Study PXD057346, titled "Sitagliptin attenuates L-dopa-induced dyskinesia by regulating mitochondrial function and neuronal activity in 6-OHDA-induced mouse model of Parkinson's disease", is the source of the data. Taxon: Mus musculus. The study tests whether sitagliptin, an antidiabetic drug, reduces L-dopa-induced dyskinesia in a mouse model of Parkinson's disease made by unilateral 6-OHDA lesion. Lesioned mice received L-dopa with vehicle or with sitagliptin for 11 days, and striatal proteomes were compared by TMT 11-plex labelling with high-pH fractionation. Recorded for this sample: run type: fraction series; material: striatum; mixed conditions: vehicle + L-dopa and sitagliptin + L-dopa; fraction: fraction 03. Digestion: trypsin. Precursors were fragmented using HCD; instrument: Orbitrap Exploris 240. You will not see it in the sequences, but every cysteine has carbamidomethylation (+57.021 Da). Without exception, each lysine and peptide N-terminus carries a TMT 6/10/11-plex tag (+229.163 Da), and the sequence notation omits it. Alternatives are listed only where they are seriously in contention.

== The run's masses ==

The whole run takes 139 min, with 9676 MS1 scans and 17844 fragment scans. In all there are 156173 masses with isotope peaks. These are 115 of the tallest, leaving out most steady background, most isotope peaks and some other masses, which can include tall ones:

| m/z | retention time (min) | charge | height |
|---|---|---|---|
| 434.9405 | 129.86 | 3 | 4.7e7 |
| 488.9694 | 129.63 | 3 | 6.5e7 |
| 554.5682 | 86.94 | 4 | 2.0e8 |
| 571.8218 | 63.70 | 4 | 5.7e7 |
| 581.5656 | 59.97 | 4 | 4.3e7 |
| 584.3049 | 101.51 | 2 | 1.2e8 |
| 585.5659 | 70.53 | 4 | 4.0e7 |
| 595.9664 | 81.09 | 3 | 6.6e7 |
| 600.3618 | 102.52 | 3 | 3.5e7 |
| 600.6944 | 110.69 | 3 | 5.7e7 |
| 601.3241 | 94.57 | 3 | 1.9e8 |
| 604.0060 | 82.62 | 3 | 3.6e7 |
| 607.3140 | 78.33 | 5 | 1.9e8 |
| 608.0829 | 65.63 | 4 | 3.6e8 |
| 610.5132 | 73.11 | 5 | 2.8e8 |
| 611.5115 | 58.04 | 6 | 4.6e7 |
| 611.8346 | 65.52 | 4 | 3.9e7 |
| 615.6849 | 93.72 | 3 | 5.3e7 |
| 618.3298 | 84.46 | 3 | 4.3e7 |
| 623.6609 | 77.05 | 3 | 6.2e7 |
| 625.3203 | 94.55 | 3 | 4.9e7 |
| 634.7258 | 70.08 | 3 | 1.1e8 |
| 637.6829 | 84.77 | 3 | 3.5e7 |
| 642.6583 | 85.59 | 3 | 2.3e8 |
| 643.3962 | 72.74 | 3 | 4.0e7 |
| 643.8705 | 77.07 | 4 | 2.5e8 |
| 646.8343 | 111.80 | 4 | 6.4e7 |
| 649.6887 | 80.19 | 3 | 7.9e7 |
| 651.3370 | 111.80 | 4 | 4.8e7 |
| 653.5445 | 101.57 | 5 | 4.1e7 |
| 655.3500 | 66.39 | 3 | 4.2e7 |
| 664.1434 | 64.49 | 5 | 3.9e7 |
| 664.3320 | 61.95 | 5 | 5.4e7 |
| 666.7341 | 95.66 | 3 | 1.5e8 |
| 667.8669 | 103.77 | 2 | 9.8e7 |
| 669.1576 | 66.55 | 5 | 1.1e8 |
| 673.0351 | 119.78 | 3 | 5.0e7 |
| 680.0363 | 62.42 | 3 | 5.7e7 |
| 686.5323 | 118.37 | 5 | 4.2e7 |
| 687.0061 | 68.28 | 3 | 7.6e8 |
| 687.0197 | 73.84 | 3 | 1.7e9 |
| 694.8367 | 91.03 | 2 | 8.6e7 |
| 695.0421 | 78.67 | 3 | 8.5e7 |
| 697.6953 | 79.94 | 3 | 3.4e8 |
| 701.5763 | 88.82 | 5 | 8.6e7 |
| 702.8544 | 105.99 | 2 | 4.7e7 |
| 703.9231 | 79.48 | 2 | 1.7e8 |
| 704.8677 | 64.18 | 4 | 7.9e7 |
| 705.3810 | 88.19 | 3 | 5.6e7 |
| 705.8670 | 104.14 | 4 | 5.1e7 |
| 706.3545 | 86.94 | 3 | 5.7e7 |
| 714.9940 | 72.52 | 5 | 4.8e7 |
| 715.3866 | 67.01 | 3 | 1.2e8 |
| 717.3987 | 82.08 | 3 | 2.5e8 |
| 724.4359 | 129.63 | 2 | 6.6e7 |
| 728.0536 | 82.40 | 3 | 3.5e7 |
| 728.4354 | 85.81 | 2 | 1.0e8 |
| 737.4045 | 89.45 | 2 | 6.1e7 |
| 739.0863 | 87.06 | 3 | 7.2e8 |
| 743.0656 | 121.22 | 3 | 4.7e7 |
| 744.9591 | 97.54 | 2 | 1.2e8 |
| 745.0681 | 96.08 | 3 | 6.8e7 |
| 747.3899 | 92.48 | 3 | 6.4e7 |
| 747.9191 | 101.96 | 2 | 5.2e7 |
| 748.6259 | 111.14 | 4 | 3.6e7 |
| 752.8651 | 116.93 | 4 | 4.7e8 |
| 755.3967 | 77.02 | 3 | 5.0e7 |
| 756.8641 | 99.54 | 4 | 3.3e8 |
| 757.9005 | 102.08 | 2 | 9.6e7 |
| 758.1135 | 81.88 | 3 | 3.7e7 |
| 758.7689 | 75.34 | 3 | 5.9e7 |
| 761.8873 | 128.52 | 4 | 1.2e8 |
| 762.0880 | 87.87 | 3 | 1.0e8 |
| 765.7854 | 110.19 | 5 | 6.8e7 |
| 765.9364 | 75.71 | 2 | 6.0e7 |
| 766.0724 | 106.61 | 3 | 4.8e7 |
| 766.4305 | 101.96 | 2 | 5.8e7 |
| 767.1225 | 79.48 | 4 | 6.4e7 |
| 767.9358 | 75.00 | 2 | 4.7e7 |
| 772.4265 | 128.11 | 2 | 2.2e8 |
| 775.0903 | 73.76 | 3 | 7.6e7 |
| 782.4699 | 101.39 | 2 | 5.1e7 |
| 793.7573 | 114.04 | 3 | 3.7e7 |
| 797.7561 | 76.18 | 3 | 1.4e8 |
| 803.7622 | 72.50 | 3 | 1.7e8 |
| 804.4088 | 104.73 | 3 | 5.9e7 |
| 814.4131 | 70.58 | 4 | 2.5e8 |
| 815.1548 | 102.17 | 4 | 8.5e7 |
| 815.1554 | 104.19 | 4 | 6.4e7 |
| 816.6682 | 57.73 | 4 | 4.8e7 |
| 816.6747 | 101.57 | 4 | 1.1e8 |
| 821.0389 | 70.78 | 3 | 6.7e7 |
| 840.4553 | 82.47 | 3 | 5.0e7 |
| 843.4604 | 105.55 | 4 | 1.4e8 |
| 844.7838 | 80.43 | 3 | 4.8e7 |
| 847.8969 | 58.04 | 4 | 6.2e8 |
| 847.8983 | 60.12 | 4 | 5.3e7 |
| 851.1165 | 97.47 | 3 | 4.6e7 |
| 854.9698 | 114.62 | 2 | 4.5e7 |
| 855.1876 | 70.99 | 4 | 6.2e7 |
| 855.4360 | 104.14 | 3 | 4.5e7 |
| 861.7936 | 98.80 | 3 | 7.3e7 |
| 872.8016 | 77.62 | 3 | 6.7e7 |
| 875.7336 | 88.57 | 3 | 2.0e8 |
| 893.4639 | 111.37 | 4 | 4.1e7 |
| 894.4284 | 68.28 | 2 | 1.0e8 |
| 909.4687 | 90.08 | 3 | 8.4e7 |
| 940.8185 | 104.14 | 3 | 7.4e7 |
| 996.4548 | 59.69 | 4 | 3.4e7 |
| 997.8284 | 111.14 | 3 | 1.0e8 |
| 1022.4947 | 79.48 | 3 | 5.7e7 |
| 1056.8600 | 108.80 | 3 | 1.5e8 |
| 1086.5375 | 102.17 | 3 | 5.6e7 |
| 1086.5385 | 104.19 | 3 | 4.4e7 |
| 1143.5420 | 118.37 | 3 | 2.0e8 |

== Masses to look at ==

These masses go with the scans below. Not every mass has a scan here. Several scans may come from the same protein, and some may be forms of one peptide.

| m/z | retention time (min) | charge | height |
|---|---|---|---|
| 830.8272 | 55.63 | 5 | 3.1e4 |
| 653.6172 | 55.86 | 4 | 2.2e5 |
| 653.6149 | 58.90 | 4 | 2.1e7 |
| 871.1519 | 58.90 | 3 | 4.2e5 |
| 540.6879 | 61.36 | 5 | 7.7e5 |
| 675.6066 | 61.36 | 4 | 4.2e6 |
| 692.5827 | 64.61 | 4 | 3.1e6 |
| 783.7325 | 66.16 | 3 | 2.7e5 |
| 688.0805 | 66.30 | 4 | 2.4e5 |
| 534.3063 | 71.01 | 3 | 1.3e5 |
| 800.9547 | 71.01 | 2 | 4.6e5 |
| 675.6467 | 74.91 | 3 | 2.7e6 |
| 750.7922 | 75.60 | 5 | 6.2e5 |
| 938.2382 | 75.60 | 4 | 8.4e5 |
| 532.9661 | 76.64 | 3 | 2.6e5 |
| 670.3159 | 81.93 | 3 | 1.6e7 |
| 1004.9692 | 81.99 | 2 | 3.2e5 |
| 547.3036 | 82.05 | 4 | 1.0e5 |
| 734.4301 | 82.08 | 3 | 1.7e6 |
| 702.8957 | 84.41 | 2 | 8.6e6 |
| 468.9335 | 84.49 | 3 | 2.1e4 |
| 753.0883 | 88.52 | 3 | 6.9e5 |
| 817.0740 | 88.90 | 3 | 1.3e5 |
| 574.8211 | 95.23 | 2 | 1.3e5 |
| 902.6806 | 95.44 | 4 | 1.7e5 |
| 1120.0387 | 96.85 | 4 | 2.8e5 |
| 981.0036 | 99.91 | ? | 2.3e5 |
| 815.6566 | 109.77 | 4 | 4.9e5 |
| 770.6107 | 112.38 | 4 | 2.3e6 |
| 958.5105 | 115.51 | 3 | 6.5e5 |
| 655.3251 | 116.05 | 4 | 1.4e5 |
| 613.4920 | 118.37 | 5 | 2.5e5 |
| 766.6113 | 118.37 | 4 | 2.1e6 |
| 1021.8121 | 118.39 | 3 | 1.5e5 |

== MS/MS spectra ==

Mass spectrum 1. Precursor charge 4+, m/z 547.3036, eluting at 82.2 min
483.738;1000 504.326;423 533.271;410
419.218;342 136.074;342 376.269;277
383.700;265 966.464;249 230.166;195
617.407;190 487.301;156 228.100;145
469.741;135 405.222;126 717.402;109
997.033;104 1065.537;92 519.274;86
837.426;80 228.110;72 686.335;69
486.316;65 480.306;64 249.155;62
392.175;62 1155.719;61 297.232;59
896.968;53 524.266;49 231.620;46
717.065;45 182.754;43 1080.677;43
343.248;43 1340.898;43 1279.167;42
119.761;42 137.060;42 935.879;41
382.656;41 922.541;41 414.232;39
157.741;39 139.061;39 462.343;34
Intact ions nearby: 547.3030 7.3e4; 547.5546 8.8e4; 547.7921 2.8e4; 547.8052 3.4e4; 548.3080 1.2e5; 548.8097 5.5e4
Fragment assignments:
376.269 → y1
504.326 → y2
617.407 → y3
343.248 → b1
480.306 → b2
383.700 → b6^2+
837.426 → b7
419.218 → b7^2+
966.464 → b8
483.738 → b8^2+
1065.537 → b9
533.271 → b9^2+
486.316 → y2-18
487.301 → y2-17
524.266 → b9-18^2+
896.968 → b15-18^2+
392.175 → int(EVY)
136.074 → imm(Y)
230.166 → tag ion
Leading candidate: IHGGDGAEVYIDLLQK
Est. probability: 99%
From: Gamma-tubulin complex component 2 (Tubgcp2, Q921G8)

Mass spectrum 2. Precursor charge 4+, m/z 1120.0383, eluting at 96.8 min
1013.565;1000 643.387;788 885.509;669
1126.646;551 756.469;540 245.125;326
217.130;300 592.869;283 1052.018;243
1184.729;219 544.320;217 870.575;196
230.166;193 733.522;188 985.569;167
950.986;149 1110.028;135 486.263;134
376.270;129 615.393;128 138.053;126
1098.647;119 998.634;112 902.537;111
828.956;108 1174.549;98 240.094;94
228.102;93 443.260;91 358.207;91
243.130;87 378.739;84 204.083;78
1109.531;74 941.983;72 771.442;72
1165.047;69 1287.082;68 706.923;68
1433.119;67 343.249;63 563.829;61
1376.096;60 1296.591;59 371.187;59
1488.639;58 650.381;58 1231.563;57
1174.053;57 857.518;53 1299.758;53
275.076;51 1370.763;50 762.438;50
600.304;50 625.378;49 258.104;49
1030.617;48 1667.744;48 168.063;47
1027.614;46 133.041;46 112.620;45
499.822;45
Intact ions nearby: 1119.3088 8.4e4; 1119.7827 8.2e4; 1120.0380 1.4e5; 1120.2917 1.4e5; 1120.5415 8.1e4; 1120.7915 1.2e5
Fragment assignments:
376.270 → y1
733.522 → y2
870.575 → y3
998.634 → y4
499.822 → y4^2+
1184.729 → y6
592.869 → y6^2+
1299.758 → y7
650.381 → y7^2+
706.923 → y8^2+
771.442 → y9^2+
828.956 → y10^2+
950.986 → y12^2+
1052.018 → y14^2+
1109.531 → y15^2+
1174.053 → y16^2+
1231.563 → y17^2+
1376.096 → y19^2+
1433.119 → y20^2+
343.249 → b1
544.320 → b4
643.387 → b5
756.469 → b6
885.509 → b7
1013.565 → b8
1126.646 → b9
1370.763 → b11
762.438 → y9-18^2+
941.983 → y12-18^2+
1165.047 → y16-18^2+
1287.082 → y18-18^2+
1488.639 → y21-17^2+
625.378 → b5-18
615.393 → a5
857.518 → a7
985.569 → a8
1098.647 → a9
217.130 → int(PF-28)
240.094 → int(EQ-18)
243.130 → int(LE)
245.125 → int(PF)
258.104 → int(EQ)
275.076 → int(NC)
358.207 → int(IPF)
371.187 → int(LEQ)
486.263 → int(QIPF)
600.304 → int(PFLQN)
133.041 → imm(C(cam))
230.166 → tag ion
1110.028 → y15^2+ M+1
1174.549 → y16^2+ M+1
Leading candidate: LGGSVLEQIPFLQNCEDEDSDEDDELDSVQHKK isolated at M+1
Est. probability: 90%
From: Striatin-4 (Strn4, P58404)

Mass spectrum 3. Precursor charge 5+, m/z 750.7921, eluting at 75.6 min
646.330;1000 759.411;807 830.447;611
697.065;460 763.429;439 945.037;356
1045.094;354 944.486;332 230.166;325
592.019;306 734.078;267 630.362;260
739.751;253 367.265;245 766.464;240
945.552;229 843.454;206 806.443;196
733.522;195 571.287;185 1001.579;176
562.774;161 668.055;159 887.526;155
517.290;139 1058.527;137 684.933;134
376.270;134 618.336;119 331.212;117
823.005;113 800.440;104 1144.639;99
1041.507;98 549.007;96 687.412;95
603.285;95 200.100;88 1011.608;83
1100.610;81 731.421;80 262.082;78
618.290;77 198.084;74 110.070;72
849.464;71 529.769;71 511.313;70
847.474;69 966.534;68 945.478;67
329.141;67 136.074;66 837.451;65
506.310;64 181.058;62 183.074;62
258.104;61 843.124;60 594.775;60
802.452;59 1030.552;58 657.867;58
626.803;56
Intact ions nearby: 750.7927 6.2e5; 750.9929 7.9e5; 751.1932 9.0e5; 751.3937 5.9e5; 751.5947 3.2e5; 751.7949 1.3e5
Fragment assignments:
376.270 → y1
733.522 → y2
367.265 → y2^2+
1011.608 → y4
506.310 → y4^2+
684.933 → y5^2+
766.464 → y6^2+
511.313 → y6^3+
823.005 → y7^2+
549.007 → y7^3+
887.526 → y8^2+
592.019 → y8^3+
945.037 → y9^2+
630.362 → y9^3+
1001.579 → y10^2+
668.055 → y10^3+
1045.094 → y11^2+
697.065 → y11^3+
739.751 → y12^3+
1144.639 → y13^2+
763.429 → y13^3+
806.443 → y14^3+
331.212 → b1
517.290 → b2
646.330 → b3
759.411 → b4
830.447 → b5
944.486 → b6
1058.527 → b7
1100.610 → y12-17^2+
1041.507 → b7-17
618.336 → a3
731.421 → a4
802.452 → a5
200.100 → int(AQ)
258.104 → int(QE)
262.082 → int(NM(ox))
329.141 → int(QEA)
136.074 → imm(Y)
230.166 → tag ion
Leading candidate: TWELANNM(ox)QEAQSIDEIYKYDKK
Est. probability: 99%
From: COP9 signalosome complex subunit 5 (Cops5, O35864)

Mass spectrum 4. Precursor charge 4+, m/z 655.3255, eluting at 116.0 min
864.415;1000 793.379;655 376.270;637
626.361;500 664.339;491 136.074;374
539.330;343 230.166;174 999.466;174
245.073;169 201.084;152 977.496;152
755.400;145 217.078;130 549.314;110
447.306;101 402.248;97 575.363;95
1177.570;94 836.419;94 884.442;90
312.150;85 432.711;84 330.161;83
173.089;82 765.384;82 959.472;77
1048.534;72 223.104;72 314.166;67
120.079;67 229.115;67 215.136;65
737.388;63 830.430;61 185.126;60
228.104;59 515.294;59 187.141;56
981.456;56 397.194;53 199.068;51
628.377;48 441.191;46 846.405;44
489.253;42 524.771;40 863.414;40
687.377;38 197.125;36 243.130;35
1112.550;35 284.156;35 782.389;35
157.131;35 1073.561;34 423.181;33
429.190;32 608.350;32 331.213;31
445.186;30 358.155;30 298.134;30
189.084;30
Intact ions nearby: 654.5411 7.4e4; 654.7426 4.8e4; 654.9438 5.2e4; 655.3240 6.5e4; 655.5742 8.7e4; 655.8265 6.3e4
Fragment assignments:
376.270 → y1
539.330 → y2
626.361 → y3
755.400 → y4
884.442 → y5
999.466 → y6
1112.550 → y7
331.213 → b1
402.248 → b2
549.314 → b3
664.339 → b4
793.379 → b5
864.415 → b6
977.496 → b7
1048.534 → b8
1177.570 → b9
608.350 → y3-18
737.388 → y4-18
981.456 → y6-18
846.405 → b6-18
765.384 → a5
836.419 → a6
157.131 → int(AI-28)
173.089 → int(EA-28)
185.126 → int(AI)
187.141 → int(TL-28)
189.084 → int(DT-28)
197.125 → int(TL-18)
199.068 → int(DT-18)
201.084 → int(EA)
215.136 → int(TL)
217.078 → int(DT)
229.115 → int(LD)
243.130 → int(EL)
245.073 → int(DE)
312.150 → int(LDT-18)
314.166 → int(EAI)
330.161 → int(LDT)
358.155 → int(ELD)
429.190 → int(DEAI)
445.186 → int(DTLN(deam))
120.079 → imm(F)
136.074 → imm(Y)
230.166 → tag ion
Leading candidate: TAFDEAIAELDTLN(deam)EESYK
Est. probability: 99%
From: 14-3-3 protein beta/alpha (Ywhab, Q9CQV8)

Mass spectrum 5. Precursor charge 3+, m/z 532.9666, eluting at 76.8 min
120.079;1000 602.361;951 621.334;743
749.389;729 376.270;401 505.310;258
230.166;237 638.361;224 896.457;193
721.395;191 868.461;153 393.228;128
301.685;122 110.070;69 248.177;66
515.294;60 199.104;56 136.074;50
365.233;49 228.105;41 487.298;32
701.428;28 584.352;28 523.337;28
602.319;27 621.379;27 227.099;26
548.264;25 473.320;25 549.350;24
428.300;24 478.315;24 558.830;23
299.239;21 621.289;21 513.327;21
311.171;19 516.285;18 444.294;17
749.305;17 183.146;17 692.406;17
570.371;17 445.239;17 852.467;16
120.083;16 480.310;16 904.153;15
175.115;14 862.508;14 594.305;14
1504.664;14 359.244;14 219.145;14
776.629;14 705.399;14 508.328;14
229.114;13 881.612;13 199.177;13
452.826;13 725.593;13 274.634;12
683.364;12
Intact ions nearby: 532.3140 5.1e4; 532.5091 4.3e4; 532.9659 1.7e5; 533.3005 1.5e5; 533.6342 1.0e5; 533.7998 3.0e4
Fragment assignments:
376.270 → y1
505.310 → y2
602.361 → y3
301.685 → y3^2+
701.428 → y4
393.228 → b1
621.334 → b3
749.389 → b4
896.457 → b5
359.244 → y1-17
487.298 → y2-18
584.352 → y3-18
365.233 → a1
478.315 → a2
721.395 → a4
868.461 → a5
199.104 → int(PE-28)
227.099 → int(PE)
229.114 → int(LD)
120.079 → imm(F)
136.074 → imm(Y)
230.166 → tag ion
Leading candidate: YLDQFVPEK
Est. probability: 99%
From: Poly(ADP-ribose) glycohydrolase (Parg, O88622)

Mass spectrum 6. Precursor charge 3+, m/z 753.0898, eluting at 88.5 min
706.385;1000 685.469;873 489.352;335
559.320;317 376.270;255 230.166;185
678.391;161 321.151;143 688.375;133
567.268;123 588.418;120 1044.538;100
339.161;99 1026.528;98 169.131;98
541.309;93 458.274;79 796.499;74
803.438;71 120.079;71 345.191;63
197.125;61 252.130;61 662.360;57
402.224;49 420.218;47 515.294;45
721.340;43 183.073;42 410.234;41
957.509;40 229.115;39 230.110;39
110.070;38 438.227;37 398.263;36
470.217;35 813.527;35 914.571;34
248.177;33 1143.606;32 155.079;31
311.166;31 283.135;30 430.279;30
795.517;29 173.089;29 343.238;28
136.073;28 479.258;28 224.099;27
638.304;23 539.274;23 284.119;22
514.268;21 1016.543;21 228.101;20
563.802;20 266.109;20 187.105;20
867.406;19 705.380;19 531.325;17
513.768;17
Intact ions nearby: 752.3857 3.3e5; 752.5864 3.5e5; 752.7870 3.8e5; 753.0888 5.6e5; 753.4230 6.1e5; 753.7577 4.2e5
Fragment assignments:
376.270 → y1
489.352 → y2
588.418 → y3
685.469 → y4
343.238 → y4^2+
813.527 → y5
914.571 → y6
345.191 → b1
458.274 → b2
559.320 → b3
706.385 → b4
803.438 → b5
957.509 → b7
1044.538 → b8
1143.606 → b9
796.499 → y5-17
541.309 → b3-18
688.375 → b4-18
1026.528 → b8-18
430.279 → a2
531.325 → a3
678.391 → a4
1016.543 → a8
155.079 → int(PG)
169.131 → int(PV-28)
173.089 → int(AT)
187.105 → int(SV)
197.125 → int(PV)
229.115 → int(VE)
230.110 → int(TQ)
252.130 → int(PPG)
339.161 → int(PPGS)
438.227 → int(PPGSV)
470.217 → int(PGSVE)
567.268 → int(PPGSVE)
120.079 → imm(F)
230.166 → tag ion
Leading candidate: DITFPPGSVEATQPVLK
Est. probability: 99%
From: AT-rich interactive domain-containing protein 1A (Arid1a, A2BH40)

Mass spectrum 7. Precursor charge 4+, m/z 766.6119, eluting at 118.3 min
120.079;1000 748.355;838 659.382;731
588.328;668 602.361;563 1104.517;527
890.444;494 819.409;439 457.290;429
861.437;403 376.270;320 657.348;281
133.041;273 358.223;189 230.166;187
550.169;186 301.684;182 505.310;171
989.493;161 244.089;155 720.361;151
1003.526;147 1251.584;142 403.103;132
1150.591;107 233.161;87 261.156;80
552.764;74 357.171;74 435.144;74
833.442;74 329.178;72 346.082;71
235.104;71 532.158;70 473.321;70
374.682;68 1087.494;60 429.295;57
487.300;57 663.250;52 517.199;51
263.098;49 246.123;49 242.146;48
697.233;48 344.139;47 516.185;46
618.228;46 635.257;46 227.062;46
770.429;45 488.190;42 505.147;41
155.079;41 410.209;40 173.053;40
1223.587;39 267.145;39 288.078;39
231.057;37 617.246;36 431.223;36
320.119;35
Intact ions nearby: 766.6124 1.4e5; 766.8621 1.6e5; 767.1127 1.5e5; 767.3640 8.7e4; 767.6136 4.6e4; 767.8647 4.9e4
Fragment assignments:
376.270 → y1
505.310 → y2
602.361 → y3
301.684 → y3^2+
659.382 → y4
819.409 → y5
410.209 → y5^2+
890.444 → y6
1003.526 → y7
1150.591 → y8
358.223 → b1
457.290 → b2
588.328 → b3
748.355 → b4
861.437 → b5
989.493 → b6
1104.517 → b7
1251.584 → b8
487.300 → y2-18
1087.494 → b7-17
429.295 → a2
720.361 → a4
833.442 → a5
1223.587 → a8
155.079 → int(GP)
173.053 → int(GD)
231.057 → int(DD)
233.161 → int(IF-28)
235.104 → int(DF-28)
242.146 → int(LQ)
244.089 → int(QD)
261.156 → int(IF)
263.098 → int(DF)
288.078 → int(GDD)
320.119 → int(FGD)
344.139 → int(DDI)
346.082 → int(DDD)
357.171 → int(LQD)
403.103 → int(GDDD)
435.144 → int(FGDD)
517.199 → int(CLQD)
120.079 → imm(F)
133.041 → imm(C(cam))
230.166 → tag ion
Leading candidate: QVMCLQDFFGDDDIFIACGPEK
Est. probability: 99%
From: Serine/threonine-protein kinase DCLK1 (Dclk1, Q9JLM8)

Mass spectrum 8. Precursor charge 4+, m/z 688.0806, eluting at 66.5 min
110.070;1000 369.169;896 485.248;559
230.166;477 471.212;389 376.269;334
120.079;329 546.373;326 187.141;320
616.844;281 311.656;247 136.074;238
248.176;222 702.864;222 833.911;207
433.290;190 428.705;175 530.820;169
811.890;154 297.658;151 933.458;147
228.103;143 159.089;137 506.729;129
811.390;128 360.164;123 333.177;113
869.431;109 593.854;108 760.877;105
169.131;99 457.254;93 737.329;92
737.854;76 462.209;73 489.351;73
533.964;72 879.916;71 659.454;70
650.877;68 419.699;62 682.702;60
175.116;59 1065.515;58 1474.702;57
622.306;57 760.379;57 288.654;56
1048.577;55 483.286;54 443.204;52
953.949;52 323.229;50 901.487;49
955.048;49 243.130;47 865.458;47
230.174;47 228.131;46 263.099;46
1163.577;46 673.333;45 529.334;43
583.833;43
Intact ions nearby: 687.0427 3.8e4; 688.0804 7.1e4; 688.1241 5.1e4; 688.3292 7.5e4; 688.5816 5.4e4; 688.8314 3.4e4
Fragment assignments:
376.269 → y1
433.290 → y2
546.373 → y3
659.454 → y4
530.820 → y7^2+
616.844 → y9^2+
702.864 → y11^2+
760.379 → y12^2+
833.911 → y13^2+
869.431 → y14^2+
933.458 → y16^2+
485.248 → b3
622.306 → b4
311.656 → b4^2+
737.329 → b5
369.169 → b5^2+
471.212 → b7^2+
506.729 → b8^2+
360.164 → b5-18^2+
462.209 → b7-18^2+
457.254 → a3
263.099 → int(DF)
110.070 → imm(H)
120.079 → imm(F)
230.166 → tag ion
Leading candidate: S(-h2o)GEHDFGAAFDGDGDRNMILGK
Est. probability: 70%
Close rivals: SGE(-h2o)HDFGAAFDGDGDRNMILGK (15%)
These differ only in where the modification sits.
From: Phosphoglucomutase-1 (Pgm1, Q9D0F9)

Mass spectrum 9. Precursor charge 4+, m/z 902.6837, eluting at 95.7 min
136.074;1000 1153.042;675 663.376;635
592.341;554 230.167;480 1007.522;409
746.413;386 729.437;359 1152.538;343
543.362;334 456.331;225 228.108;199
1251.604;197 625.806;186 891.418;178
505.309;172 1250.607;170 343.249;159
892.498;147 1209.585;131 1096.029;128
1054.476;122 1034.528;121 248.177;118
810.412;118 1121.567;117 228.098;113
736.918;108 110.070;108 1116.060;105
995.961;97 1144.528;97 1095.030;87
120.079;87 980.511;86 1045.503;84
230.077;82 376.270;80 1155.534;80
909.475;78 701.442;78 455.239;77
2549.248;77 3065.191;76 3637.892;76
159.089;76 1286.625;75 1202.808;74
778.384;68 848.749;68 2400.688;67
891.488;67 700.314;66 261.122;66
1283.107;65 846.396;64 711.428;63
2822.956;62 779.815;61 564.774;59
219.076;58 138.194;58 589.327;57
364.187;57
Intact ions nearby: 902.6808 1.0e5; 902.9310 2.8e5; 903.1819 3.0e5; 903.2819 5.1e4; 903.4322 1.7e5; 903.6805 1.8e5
Fragment assignments:
505.309 → y2
592.341 → y3
663.376 → y4
810.412 → y5
343.249 → b1
456.331 → b2
543.362 → b3
729.437 → b4
892.498 → b5
1007.522 → b6
1121.567 → b7
1250.607 → b8
995.961 → b14^2+
1045.503 → b15^2+
1095.030 → b16^2+
1152.538 → b17^2+
746.413 → y5-64
909.475 → y6-64
980.511 → y7-64
711.428 → b4-18
701.442 → a4
219.076 → int(M(ox)A)
261.122 → int(LM(ox))
136.074 → imm(Y)
159.089 → imm(W)
230.167 → tag ion
1153.042 → b17^2+ M+1
1251.604 → b8 M+1
Leading candidate: LISWYDNEYGYSNRVVDLM(ox)AYM(ox)ASKE
Est. probability: 99%
From: Glyceraldehyde-3-phosphate dehydrogenase (Gapdh, P16858)

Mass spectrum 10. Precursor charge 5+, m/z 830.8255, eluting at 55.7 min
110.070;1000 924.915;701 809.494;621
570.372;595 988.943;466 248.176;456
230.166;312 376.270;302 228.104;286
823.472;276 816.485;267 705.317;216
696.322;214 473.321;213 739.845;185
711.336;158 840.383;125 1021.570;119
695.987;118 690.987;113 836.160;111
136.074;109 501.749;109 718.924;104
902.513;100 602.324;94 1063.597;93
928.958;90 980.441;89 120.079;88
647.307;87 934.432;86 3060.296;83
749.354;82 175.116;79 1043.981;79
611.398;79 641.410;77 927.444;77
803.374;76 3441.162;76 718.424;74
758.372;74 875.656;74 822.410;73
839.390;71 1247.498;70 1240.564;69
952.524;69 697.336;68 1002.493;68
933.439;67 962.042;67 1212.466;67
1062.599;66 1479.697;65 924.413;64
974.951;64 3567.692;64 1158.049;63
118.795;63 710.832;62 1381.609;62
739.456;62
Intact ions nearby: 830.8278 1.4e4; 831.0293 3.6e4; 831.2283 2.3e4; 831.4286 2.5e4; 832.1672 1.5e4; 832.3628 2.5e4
Fragment assignments:
376.270 → y1
473.321 → y2
570.372 → y3
641.410 → y4
809.494 → y6
1021.570 → y8
718.424 → y10^2+
816.485 → y12^2+
962.042 → y14^2+
602.324 → b4
1002.493 → b7
501.749 → b7^2+
647.307 → b10^2+
711.336 → b11^2+
739.845 → b12^2+
924.915 → b16^2+
988.943 → b17^2+
705.317 → b18^3+
611.398 → int(PVGK)
823.472 → int(PVGKPD)
110.070 → imm(H)
120.079 → imm(F)
136.074 → imm(Y)
230.166 → tag ion
718.924 → y10^2+ M+1
Leading candidate: GSIDREDGSFQGPTGN(deam)QHIYQPVGKPDPAAPPK isolated at M+1
Est. probability: 90%
From: Focal adhesion kinase 1 (Ptk2, P34152)

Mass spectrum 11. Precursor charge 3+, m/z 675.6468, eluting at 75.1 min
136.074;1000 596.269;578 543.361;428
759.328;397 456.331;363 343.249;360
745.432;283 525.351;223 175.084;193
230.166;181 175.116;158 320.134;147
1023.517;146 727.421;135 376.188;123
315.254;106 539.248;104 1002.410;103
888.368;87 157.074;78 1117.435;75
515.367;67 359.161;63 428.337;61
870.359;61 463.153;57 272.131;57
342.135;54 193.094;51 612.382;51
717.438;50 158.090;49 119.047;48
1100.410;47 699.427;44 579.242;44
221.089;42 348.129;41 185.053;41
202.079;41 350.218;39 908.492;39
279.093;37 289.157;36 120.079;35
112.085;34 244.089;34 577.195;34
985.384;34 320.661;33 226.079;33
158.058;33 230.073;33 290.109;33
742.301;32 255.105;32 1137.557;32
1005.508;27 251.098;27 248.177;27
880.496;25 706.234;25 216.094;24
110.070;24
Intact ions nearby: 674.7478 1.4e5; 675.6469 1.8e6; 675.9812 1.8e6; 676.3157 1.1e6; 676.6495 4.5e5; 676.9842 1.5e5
Relative to scan 9, the neutral mass is about 1582.79 Da lighter. Recurring here: that scan's b1, b2 and b3.
Fragment assignments:
175.116 → y1
289.157 → y2
376.188 → y3
539.248 → y4
596.269 → y5
759.328 → y6
888.368 → y7
1002.410 → y8
1117.435 → y9
343.249 → b1
456.331 → b2
543.361 → b3
745.432 → b4
908.492 → b5
1023.517 → b6
1137.557 → b7
158.090 → y1-17
272.131 → y2-17
359.161 → y3-17
579.242 → y5-17
742.301 → y6-17
870.359 → y7-18
985.384 → y8-17
1100.410 → y9-17
525.351 → b3-18
727.421 → b4-18
1005.508 → b6-18
315.254 → a1
428.337 → a2
515.367 → a3
717.438 → a4
880.496 → a5
193.094 → int(YG-28)
202.079 → int(SN)
216.094 → int(NE-28)
221.089 → int(YG)
226.079 → int(NE-18)
230.073 → int(DN)
244.089 → int(NE)
251.098 → int(YS)
279.093 → int(YD)
290.109 → int(SW(ox))
112.085 → imm(R-17)
136.074 → imm(Y)
230.166 → tag ion
Leading candidate: LISW(ox)YDNEYGYSNR
Est. probability: 90%
From: Glyceraldehyde-3-phosphate dehydrogenase (Gapdh, P16858)

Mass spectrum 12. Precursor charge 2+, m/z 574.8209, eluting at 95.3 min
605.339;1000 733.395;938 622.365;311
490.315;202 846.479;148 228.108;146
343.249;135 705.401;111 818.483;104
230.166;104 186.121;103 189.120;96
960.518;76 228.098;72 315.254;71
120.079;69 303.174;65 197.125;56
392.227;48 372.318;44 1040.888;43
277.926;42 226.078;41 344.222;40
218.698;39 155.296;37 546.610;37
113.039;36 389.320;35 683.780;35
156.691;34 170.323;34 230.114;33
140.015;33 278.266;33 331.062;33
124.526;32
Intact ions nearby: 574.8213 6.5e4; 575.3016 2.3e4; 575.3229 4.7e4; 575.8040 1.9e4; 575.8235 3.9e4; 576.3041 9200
Fragment assignments:
189.120 → y2
343.249 → b1
490.315 → b2
605.339 → b3
733.395 → b4
846.479 → b5
960.518 → b6
315.254 → a1
705.401 → a4
818.483 → a5
120.079 → imm(F)
230.166 → tag ion
Leading candidate: LFN(deam)QINVA
Est. probability: 99%
From: COP9 signalosome complex subunit 5 (Cops5, O35864)

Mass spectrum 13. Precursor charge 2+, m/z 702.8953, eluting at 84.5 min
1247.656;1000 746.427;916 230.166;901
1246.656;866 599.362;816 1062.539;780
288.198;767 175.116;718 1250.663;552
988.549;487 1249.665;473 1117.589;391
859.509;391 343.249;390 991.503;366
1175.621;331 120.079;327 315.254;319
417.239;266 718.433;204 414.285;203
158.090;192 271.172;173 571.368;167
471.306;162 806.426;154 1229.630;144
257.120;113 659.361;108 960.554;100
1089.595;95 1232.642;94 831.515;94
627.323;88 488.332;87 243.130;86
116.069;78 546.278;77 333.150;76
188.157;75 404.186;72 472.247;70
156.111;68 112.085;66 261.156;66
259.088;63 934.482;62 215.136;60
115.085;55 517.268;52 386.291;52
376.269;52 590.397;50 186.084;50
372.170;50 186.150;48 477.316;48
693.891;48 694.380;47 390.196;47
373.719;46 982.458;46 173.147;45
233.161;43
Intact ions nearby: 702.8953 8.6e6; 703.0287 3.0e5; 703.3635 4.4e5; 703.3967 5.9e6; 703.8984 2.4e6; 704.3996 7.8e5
Fragment assignments:
175.116 → y1
288.198 → y2
417.239 → y3
546.278 → y4
659.361 → y5
806.426 → y6
934.482 → y7
991.503 → y8
1062.539 → y9
343.249 → b1
414.285 → b2
471.306 → b3
599.362 → b4
746.427 → b5
859.509 → b6
988.549 → b7
1117.589 → b8
158.090 → y1-17
271.172 → y2-17
315.254 → a1
386.291 → a2
571.368 → a4
718.433 → a5
831.515 → a6
960.554 → a7
1089.595 → a8
693.891 → p-18^2+
694.380 → p-17^2+
186.084 → int(GQ)
215.136 → int(LE-28)
233.161 → int(FL-28)
243.130 → int(LE)
257.120 → int(AGQ)
259.088 → int(EE)
261.156 → int(FL)
333.150 → int(GQF)
372.170 → int(LEE)
390.196 → int(FLE)
404.186 → int(AGQF)
112.085 → imm(R-17)
120.079 → imm(F)
230.166 → tag ion
Leading candidate: LAGQFLEELR
Est. probability: 99%
From: Myelin-oligodendrocyte glycoprotein (Mog, Q61885)

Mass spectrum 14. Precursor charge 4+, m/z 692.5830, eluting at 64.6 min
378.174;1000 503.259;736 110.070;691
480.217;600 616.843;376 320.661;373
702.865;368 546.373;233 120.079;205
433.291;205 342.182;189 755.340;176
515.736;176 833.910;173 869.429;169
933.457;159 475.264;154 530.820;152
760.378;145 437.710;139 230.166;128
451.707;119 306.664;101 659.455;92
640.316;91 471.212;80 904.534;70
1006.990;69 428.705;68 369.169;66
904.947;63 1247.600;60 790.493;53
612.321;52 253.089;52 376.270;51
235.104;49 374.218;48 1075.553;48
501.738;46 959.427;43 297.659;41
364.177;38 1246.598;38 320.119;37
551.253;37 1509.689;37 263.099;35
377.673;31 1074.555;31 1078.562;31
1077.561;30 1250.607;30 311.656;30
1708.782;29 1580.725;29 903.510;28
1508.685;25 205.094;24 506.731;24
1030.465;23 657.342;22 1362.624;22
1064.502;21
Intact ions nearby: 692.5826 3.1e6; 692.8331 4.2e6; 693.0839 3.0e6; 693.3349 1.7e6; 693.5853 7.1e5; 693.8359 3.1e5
Fragment assignments:
376.270 → y1
433.291 → y2
546.373 → y3
659.455 → y4
790.493 → y5
904.534 → y6
530.820 → y7^2+
616.843 → y9^2+
702.865 → y11^2+
760.378 → y12^2+
833.910 → y13^2+
869.429 → y14^2+
904.947 → y15^2+
933.457 → y16^2+
1006.990 → y17^2+
1064.502 → y18^2+
374.218 → b2
503.259 → b3
640.316 → b4
320.661 → b4^2+
755.340 → b5
378.174 → b5^2+
451.707 → b6^2+
959.427 → b7
480.217 → b7^2+
1030.465 → b8
515.736 → b8^2+
551.253 → b9^2+
311.656 → b4-18^2+
369.169 → b5-18^2+
471.212 → b7-18^2+
506.731 → b8-18^2+
475.264 → a3
612.321 → a4
205.094 → int(FG)
235.104 → int(DF-28)
253.089 → int(HD)
263.099 → int(DF)
320.119 → int(DFG)
110.070 → imm(H)
120.079 → imm(F)
230.166 → tag ion
Leading candidate: SGEHDFGAAFDGDGDRNMILGK
Est. probability: 99%
From: Phosphoglucomutase-1 (Pgm1, Q9D0F9)

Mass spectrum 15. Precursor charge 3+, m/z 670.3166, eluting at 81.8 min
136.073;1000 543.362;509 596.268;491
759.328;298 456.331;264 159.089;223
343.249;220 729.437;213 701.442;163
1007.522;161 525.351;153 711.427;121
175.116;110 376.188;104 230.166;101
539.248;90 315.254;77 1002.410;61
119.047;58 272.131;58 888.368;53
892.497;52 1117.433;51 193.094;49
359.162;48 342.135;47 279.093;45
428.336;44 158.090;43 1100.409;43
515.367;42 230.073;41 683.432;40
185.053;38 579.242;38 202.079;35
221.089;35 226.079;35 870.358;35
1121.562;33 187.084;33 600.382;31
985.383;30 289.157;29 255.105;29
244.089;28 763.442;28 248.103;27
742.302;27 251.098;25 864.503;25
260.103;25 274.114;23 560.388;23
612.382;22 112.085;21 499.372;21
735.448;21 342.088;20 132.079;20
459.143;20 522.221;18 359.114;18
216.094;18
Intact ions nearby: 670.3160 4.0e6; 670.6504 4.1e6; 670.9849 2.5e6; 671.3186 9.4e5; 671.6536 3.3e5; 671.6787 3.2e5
Against scan 11, the neutral mass is about 15.99 Da lighter. Recurring here: that scan's y2, y3, y4, y5, y6, y7, y8 and y9. Moved by the same mass: that scan's b4 to 729.437, b5 to 892.497, b6 to 1007.522, b7 to 1121.562.
Fragment assignments:
175.116 → y1
289.157 → y2
376.188 → y3
539.248 → y4
596.268 → y5
759.328 → y6
888.368 → y7
1002.410 → y8
1117.433 → y9
343.249 → b1
456.331 → b2
543.362 → b3
729.437 → b4
892.497 → b5
1007.522 → b6
1121.562 → b7
158.090 → y1-17
272.131 → y2-17
359.162 → y3-17
522.221 → y4-17
579.242 → y5-17
742.302 → y6-17
870.358 → y7-18
985.383 → y8-17
1100.409 → y9-17
525.351 → b3-18
711.427 → b4-18
315.254 → a1
428.336 → a2
515.367 → a3
701.442 → a4
864.503 → a5
193.094 → int(YG-28)
202.079 → int(SN)
216.094 → int(NE-28)
221.089 → int(YG)
226.079 → int(NE-18)
230.073 → int(DN)
244.089 → int(NE)
251.098 → int(YS)
274.114 → int(SW)
279.093 → int(YD)
359.114 → int(DNE)
112.085 → imm(R-17)
136.073 → imm(Y)
159.089 → imm(W)
230.166 → tag ion
Leading candidate: LISWYDNEYGYSNR
Est. probability: 99%
From: Glyceraldehyde-3-phosphate dehydrogenase (Gapdh, P16858)

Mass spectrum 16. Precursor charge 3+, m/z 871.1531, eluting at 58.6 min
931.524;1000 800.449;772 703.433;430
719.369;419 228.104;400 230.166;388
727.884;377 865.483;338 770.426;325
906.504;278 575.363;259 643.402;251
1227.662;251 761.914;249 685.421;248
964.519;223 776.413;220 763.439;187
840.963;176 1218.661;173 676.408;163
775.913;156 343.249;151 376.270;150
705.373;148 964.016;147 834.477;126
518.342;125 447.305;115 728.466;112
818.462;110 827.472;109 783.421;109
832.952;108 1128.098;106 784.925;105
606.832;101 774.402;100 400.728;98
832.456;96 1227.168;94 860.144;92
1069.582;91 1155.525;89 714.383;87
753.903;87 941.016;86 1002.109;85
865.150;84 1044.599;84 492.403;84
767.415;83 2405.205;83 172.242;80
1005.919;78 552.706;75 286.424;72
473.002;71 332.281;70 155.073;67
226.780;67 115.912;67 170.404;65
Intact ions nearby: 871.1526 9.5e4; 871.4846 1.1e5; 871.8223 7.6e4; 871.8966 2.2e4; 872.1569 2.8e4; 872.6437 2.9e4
Fragment assignments:
376.270 → y1
447.305 → y2
518.342 → y3
575.363 → y4
676.408 → y5
763.439 → y6
834.477 → y7
931.524 → y8
1044.599 → y9
906.504 → y17^2+
964.016 → y18^2+
343.249 → b1
685.421 → b3
800.449 → b4
400.728 → b4^2+
606.832 → b9^2+
727.884 → b11^2+
840.963 → b13^2+
783.421 → b4-17
719.369 → b11-17^2+
775.913 → b12-17^2+
832.456 → b13-17^2+
865.150 → p-18^3+
865.483 → p-17^3+
230.166 → tag ion
776.413 → b12-17^2+ M+1
832.952 → b13-17^2+ M+1
964.519 → y18^2+ M+1
Leading candidate: LWRDGRGAAQNIIPASTGAAK
Est. probability: 99%
From: Glyceraldehyde-3-phosphate dehydrogenase (Gapdh, P16858)

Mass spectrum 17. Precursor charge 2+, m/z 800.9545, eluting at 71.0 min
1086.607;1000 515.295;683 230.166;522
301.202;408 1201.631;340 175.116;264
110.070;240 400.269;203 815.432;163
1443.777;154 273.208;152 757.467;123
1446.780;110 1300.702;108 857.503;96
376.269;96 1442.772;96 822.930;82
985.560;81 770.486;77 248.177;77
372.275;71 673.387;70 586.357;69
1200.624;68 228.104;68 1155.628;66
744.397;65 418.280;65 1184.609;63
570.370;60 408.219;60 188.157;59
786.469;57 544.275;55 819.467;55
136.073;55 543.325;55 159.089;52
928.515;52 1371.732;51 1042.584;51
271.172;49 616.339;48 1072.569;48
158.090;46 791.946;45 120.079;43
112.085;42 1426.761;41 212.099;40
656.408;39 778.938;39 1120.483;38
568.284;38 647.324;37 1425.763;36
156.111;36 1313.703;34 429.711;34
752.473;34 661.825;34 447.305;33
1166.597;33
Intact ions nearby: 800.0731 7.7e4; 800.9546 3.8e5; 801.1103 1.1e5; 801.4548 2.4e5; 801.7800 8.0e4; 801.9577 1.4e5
Fragment assignments:
175.116 → y1
586.357 → y6
673.387 → y7
786.469 → y8
857.503 → y9
985.560 → y10
1086.607 → y11
1201.631 → y12
1300.702 → y13
301.202 → b1
400.269 → b2
515.295 → b3
616.339 → b4
744.397 → b5
815.432 → b6
928.515 → b7
1072.569 → b9
1200.624 → b11
1313.703 → b12
158.090 → y1-17
271.172 → y2-17
1184.609 → y12-17
273.208 → a1
372.275 → a2
791.946 → p-18^2+
112.085 → imm(R-17)
230.166 → tag ion
Leading candidate: AVN(deam)TQALSGAGILR
Est. probability: 99%
From: Sorting nexin-2 (Snx2, Q9CWK8)

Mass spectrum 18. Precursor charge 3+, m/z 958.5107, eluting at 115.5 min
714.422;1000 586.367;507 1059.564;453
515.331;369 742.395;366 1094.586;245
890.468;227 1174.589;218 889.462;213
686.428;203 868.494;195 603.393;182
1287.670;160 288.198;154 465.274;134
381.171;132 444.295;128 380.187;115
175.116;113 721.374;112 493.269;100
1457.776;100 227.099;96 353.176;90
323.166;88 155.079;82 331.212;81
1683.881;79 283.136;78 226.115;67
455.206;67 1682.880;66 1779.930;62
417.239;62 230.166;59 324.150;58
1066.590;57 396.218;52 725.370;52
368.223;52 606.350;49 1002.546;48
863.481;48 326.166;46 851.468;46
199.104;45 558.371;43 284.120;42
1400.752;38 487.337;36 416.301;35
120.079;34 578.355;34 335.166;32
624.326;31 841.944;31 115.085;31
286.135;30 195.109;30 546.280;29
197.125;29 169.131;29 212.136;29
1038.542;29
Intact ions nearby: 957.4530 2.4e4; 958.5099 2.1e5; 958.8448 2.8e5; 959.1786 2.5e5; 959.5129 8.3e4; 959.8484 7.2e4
Fragment assignments:
175.116 → y1
288.198 → y2
417.239 → y3
546.280 → y4
742.395 → y6
889.462 → y7
1002.546 → y8
1059.564 → y9
1174.589 → y10
1287.670 → y11
1400.752 → y12
1457.776 → y13
1682.880 → y15
841.944 → y15^2+
1779.930 → y16
890.468 → y16^2+
331.212 → b1
444.295 → b2
515.331 → b3
586.367 → b4
714.422 → b5
868.494 → b7
1094.586 → b9
725.370 → y6-17
851.468 → b7-17
416.301 → a2
487.337 → a3
558.371 → a4
686.428 → a5
1066.590 → a9
155.079 → int(PG)
169.131 → int(PV-28)
195.109 → int(PP)
197.125 → int(PV)
199.104 → int(PE-28)
226.115 → int(QP)
227.099 → int(PE)
283.136 → int(QPG)
284.120 → int(GPE)
286.135 → int(LDG)
323.166 → int(PPQ)
324.150 → int(PEP)
326.166 → int(PVE)
380.187 → int(QPGP)
381.171 → int(PGPE)
396.218 → int(PQGL)
455.206 → int(PVEE)
493.269 → int(PPQGL)
606.350 → int(PPQGLL)
624.326 → int(PQGLLD)
120.079 → imm(F)
230.166 → tag ion
1683.881 → y15 M+1
Leading candidate: TLAAQPGPEPPQGLLDGLFPVEEIR
Est. probability: 99%
From: Protein Shroom1 (Shroom1, Q5SX79)

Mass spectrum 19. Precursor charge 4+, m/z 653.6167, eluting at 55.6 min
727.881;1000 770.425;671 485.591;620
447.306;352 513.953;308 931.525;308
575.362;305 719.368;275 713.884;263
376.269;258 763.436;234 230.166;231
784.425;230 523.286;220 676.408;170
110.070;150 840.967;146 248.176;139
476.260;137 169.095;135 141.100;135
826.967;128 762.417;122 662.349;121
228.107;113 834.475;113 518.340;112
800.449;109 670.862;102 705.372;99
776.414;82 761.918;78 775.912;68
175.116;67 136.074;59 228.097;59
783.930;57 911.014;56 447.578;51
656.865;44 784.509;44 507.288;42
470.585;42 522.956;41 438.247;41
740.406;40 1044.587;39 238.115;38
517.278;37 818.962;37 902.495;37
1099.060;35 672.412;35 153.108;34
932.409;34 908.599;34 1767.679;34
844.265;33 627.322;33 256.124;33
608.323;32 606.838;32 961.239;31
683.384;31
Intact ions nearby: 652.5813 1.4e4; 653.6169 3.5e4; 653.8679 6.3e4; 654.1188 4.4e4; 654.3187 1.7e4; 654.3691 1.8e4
Same neutral mass as scan 16, at another charge, but 3 min earlier. Shared peaks include that scan's y1, y2, y3, y4, y5, y6, y7 and y8.
Fragment assignments:
376.269 → y1
447.306 → y2
518.340 → y3
575.362 → y4
676.408 → y5
763.436 → y6
834.475 → y7
931.525 → y8
800.449 → b4
507.288 → b6^2+
606.838 → b9^2+
670.862 → b10^2+
447.578 → b10^3+
727.881 → b11^2+
485.591 → b11^3+
784.425 → b12^2+
523.286 → b12^3+
840.967 → b13^2+
662.349 → b10-17^2+
719.368 → b11-17^2+
775.912 → b12-17^2+
141.100 → int(PA-28)
169.095 → int(PA)
238.115 → int(PAS-18)
256.124 → int(PAS)
230.166 → tag ion
776.414 → b12-17^2+ M+1
Leading candidate: LWRDGRGAAQNIIPASTGAAK
Est. probability: 99%
From: Glyceraldehyde-3-phosphate dehydrogenase (Gapdh, P16858)

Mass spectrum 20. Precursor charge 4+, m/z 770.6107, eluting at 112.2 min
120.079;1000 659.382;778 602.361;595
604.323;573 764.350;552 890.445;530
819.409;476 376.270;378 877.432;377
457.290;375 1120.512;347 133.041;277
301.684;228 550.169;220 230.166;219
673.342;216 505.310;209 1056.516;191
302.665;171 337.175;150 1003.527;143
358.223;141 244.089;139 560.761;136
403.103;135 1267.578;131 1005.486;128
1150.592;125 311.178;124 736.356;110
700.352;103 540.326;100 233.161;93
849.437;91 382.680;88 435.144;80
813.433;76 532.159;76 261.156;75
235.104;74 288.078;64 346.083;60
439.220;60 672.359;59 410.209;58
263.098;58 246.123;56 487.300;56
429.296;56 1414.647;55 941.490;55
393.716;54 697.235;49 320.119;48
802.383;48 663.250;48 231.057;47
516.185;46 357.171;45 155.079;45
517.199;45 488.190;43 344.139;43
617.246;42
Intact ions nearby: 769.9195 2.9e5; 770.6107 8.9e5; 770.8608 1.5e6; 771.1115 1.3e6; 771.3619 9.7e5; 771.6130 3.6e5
Against scan 7, the neutral mass is about 16.00 Da heavier. Shared peaks include that scan's y3, y3^2+, y4, y5, y5^2+, y6, y7 and y8. Moved by the same mass: scan 7's b3 to 604.323, b4 to 764.350, b5 to 877.432, b6 to 1005.486, b7 to 1120.512.
Fragment assignments:
376.270 → y1
505.310 → y2
602.361 → y3
301.684 → y3^2+
659.382 → y4
819.409 → y5
410.209 → y5^2+
890.445 → y6
1003.527 → y7
1150.592 → y8
358.223 → b1
457.290 → b2
604.323 → b3
764.350 → b4
877.432 → b5
1005.486 → b6
1120.512 → b7
1267.578 → b8
1414.647 → b9
487.300 → y2-18
802.383 → y5-17
540.326 → b3-64
700.352 → b4-64
813.433 → b5-64
941.490 → b6-64
1056.516 → b7-64
429.296 → a2
736.356 → a4
849.437 → a5
155.079 → int(GP)
231.057 → int(DD)
233.161 → int(IF-28)
235.104 → int(DF-28)
244.089 → int(QD)
261.156 → int(IF)
263.098 → int(DF)
288.078 → int(GDD)
320.119 → int(FGD)
344.139 → int(DDI)
346.083 → int(DDD)
357.171 → int(LQD)
403.103 → int(GDDD)
435.144 → int(FGDD)
517.199 → int(CLQD)
120.079 → imm(F)
133.041 → imm(C(cam))
230.166 → tag ion
Leading candidate: QVM(ox)CLQDFFGDDDIFIACGPEK
Est. probability: 99%
From: Serine/threonine-protein kinase DCLK1 (Dclk1, Q9JLM8)

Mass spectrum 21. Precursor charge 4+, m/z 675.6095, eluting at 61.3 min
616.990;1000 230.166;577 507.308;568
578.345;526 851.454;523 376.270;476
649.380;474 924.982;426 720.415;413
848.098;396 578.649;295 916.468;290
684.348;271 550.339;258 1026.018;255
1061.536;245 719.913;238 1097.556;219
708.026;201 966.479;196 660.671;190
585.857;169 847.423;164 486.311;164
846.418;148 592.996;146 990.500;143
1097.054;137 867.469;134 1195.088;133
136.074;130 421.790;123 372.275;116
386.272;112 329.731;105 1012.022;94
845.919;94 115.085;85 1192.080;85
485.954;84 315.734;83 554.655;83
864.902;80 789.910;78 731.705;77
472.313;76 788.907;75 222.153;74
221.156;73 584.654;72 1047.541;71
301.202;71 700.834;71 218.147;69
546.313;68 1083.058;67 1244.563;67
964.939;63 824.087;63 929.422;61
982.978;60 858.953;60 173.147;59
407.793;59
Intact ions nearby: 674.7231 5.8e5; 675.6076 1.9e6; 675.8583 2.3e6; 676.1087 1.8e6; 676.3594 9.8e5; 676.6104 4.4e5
Fragment assignments:
376.270 → y1
507.308 → y2
578.345 → y3
649.380 → y4
720.415 → y5
851.454 → y6
966.479 → y7
1244.563 → y9
700.834 → y10^2+
864.902 → y13^2+
929.422 → y14^2+
964.939 → y15^2+
301.202 → b1
329.731 → b2^2+
386.272 → b3^2+
421.790 → b4^2+
486.311 → b5^2+
550.339 → b6^2+
585.857 → b7^2+
485.954 → b9^3+
867.469 → b11^2+
578.649 → b11^3+
924.982 → b12^2+
616.990 → b12^3+
990.500 → b13^2+
660.671 → b13^3+
1026.018 → b14^2+
684.348 → b14^3+
1061.536 → b15^2+
708.026 → b15^3+
1097.054 → b16^2+
731.705 → b16^3+
719.913 → b9-17^2+
858.953 → b11-17^2+
916.468 → b12-17^2+
136.074 → imm(Y)
230.166 → tag ion
1097.556 → b16^2+ M+1
Leading candidate: AKLAEQAERYDDMAAAMK
Est. probability: 99%
From: 14-3-3 protein beta/alpha (Ywhab, Q9CQV8)

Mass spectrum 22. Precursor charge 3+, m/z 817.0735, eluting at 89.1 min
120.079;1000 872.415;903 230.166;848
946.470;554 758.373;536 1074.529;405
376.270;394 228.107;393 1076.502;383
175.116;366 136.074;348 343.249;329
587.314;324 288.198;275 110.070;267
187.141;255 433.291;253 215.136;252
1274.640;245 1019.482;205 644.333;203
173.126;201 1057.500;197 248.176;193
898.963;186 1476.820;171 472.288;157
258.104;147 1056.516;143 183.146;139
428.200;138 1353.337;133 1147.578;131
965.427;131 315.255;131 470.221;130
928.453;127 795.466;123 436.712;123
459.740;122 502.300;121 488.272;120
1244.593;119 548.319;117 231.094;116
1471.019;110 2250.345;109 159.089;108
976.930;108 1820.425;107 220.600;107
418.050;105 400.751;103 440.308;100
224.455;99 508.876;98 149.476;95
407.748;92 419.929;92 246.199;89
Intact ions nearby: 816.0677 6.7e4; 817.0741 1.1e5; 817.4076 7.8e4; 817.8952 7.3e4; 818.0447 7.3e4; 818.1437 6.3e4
Fragment assignments:
175.116 → y1
288.198 → y2
488.272 → y4
946.470 → y8
1074.529 → y9
1274.640 → y11
343.249 → b1
472.288 → b2
587.314 → b3
644.333 → b4
758.373 → b5
872.415 → b6
1019.482 → b7
1076.502 → b8
928.453 → y8-18
1056.516 → y9-18
1057.500 → y9-17
1244.593 → b10-18
315.255 → a1
231.094 → int(ET)
258.104 → int(QE)
120.079 → imm(F)
230.166 → tag ion
Leading candidate: IEDGNNFGVSIQEETVAELR
Est. probability: 99%
From: Proteasome activator complex subunit 3 (Psme3, P61290)

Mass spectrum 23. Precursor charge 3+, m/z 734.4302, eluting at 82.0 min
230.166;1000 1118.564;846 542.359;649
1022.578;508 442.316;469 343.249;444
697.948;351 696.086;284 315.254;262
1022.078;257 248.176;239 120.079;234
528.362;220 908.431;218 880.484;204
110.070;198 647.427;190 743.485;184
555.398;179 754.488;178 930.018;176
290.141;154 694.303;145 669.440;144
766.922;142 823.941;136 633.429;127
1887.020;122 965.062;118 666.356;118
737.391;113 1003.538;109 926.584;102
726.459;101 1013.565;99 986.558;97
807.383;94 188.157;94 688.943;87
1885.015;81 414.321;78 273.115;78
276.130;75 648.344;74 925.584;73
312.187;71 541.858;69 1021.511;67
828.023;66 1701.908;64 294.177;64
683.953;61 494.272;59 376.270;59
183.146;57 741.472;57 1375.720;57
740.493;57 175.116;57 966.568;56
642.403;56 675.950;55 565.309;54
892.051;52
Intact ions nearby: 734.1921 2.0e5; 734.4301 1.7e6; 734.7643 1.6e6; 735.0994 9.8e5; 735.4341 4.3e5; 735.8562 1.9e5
Fragment assignments:
290.141 → y2
694.303 → y5
807.383 → y6
908.431 → y7
1021.511 → y8
1118.564 → y9
766.922 → y11^2+
823.941 → y12^2+
880.484 → y13^2+
930.018 → y14^2+
343.249 → b1
442.316 → b2
555.398 → b3
669.440 → b4
726.459 → b5
542.359 → b6^2+
647.427 → b8^2+
697.948 → b9^2+
754.488 → b10^2+
828.023 → b11^2+
892.051 → b12^2+
273.115 → y2-17
688.943 → b9-18^2+
315.254 → a1
414.321 → a2
276.130 → int(FQ)
294.177 → int(PIT-18)
312.187 → int(PIT)
642.403 → int(INGK)
120.079 → imm(F)
230.166 → tag ion
Leading candidate: LVINGKPITIFQERD
Est. probability: 99%
From: Glyceraldehyde-3-phosphate dehydrogenase (Gapdh, P16858)

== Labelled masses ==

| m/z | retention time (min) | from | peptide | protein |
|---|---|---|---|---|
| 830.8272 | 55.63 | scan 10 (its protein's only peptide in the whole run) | GSIDREDGSFQGPTGN(deam)QHIYQPVGKPDPAAPPK isolated at M+1 | Ptk2 (rests on one peptide) |
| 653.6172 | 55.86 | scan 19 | LWRDGRGAAQNIIPASTGAAK | Gapdh |
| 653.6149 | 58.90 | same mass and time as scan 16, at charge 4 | LWRDGRGAAQNIIPASTGAAK | Gapdh |
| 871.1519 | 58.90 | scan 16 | LWRDGRGAAQNIIPASTGAAK | Gapdh |
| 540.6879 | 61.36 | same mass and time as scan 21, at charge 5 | AKLAEQAERYDDMAAAMK | Ywhab |
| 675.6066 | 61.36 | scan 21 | AKLAEQAERYDDMAAAMK | Ywhab |
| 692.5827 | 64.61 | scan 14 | SGEHDFGAAFDGDGDRNMILGK | Pgm1 |
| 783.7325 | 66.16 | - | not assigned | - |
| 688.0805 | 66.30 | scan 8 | S(-h2o)GEHDFGAAFDGDGDRNMILGK (site uncertain) | Pgm1 |
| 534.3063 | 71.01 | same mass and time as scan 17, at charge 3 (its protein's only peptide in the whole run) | AVN(deam)TQALSGAGILR | Snx2 (rests on one peptide) |
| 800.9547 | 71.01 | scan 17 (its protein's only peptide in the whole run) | AVN(deam)TQALSGAGILR | Snx2 (rests on one peptide) |
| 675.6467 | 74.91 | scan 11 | LISW(ox)YDNEYGYSNR | Gapdh |
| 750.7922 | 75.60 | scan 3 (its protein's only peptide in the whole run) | TWELANNM(ox)QEAQSIDEIYKYDKK | Cops5 (rests on one peptide) |
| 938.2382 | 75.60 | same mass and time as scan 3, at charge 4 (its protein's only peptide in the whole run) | TWELANNM(ox)QEAQSIDEIYKYDKK | Cops5 (rests on one peptide) |
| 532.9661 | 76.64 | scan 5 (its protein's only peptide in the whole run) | YLDQFVPEK | Parg (rests on one peptide) |
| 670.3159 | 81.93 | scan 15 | LISWYDNEYGYSNR | Gapdh |
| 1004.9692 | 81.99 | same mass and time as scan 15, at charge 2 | LISWYDNEYGYSNR | Gapdh |
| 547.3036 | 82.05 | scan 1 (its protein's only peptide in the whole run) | IHGGDGAEVYIDLLQK | Tubgcp2 (rests on one peptide) |
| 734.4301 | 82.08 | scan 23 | LVINGKPITIFQERD | Gapdh |
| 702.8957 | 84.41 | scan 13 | LAGQFLEELR | Mog |
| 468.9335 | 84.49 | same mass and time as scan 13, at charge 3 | LAGQFLEELR | Mog |
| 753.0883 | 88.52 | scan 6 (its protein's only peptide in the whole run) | DITFPPGSVEATQPVLK | Arid1a (rests on one peptide) |
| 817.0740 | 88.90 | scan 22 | IEDGNNFGVSIQEETVAELR | Psme3 |
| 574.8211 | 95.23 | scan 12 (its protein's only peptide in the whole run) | LFN(deam)QINVA | Cops5 (rests on one peptide) |
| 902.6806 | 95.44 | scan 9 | LISWYDNEYGYSNRVVDLM(ox)AYM(ox)ASKE | Gapdh |
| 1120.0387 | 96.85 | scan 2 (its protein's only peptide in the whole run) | LGGSVLEQIPFLQNCEDEDSDEDDELDSVQHKK isolated at M+1 | Strn4 (rests on one peptide) |
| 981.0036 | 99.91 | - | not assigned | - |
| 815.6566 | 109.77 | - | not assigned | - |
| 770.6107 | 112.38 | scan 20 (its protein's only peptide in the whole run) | QVM(ox)CLQDFFGDDDIFIACGPEK | Dclk1 (rests on one peptide) |
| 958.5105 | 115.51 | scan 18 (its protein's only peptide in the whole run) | TLAAQPGPEPPQGLLDGLFPVEEIR | Shroom1 (rests on one peptide) |
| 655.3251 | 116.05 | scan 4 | TAFDEAIAELDTLN(deam)EESYK | Ywhab |
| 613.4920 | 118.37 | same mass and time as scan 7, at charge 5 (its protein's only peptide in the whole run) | QVMCLQDFFGDDDIFIACGPEK | Dclk1 (rests on one peptide) |
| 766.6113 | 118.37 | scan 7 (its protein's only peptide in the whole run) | QVMCLQDFFGDDDIFIACGPEK | Dclk1 (rests on one peptide) |
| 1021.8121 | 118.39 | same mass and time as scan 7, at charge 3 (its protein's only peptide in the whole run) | QVMCLQDFFGDDDIFIACGPEK | Dclk1 (rests on one peptide) |

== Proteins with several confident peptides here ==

- Scans 3 and 12: 2 peptides of COP9 signalosome complex subunit 5 (Cops5, O35864). These scans cover residues 12-34 and 327-334 of its 334 residues.
- Scans 4 and 21: 2 peptides of 14-3-3 protein beta/alpha (Ywhab, Q9CQV8). These scans cover residues 12-29 and 196-214 of its 246 residues.
- Scans 9, 11, 15, 16, 19 and 23: 4 peptides of Glyceraldehyde-3-phosphate dehydrogenase (Gapdh, P16858). These scans cover residues 65-79, 193-213 and 308-333 of its 333 residues.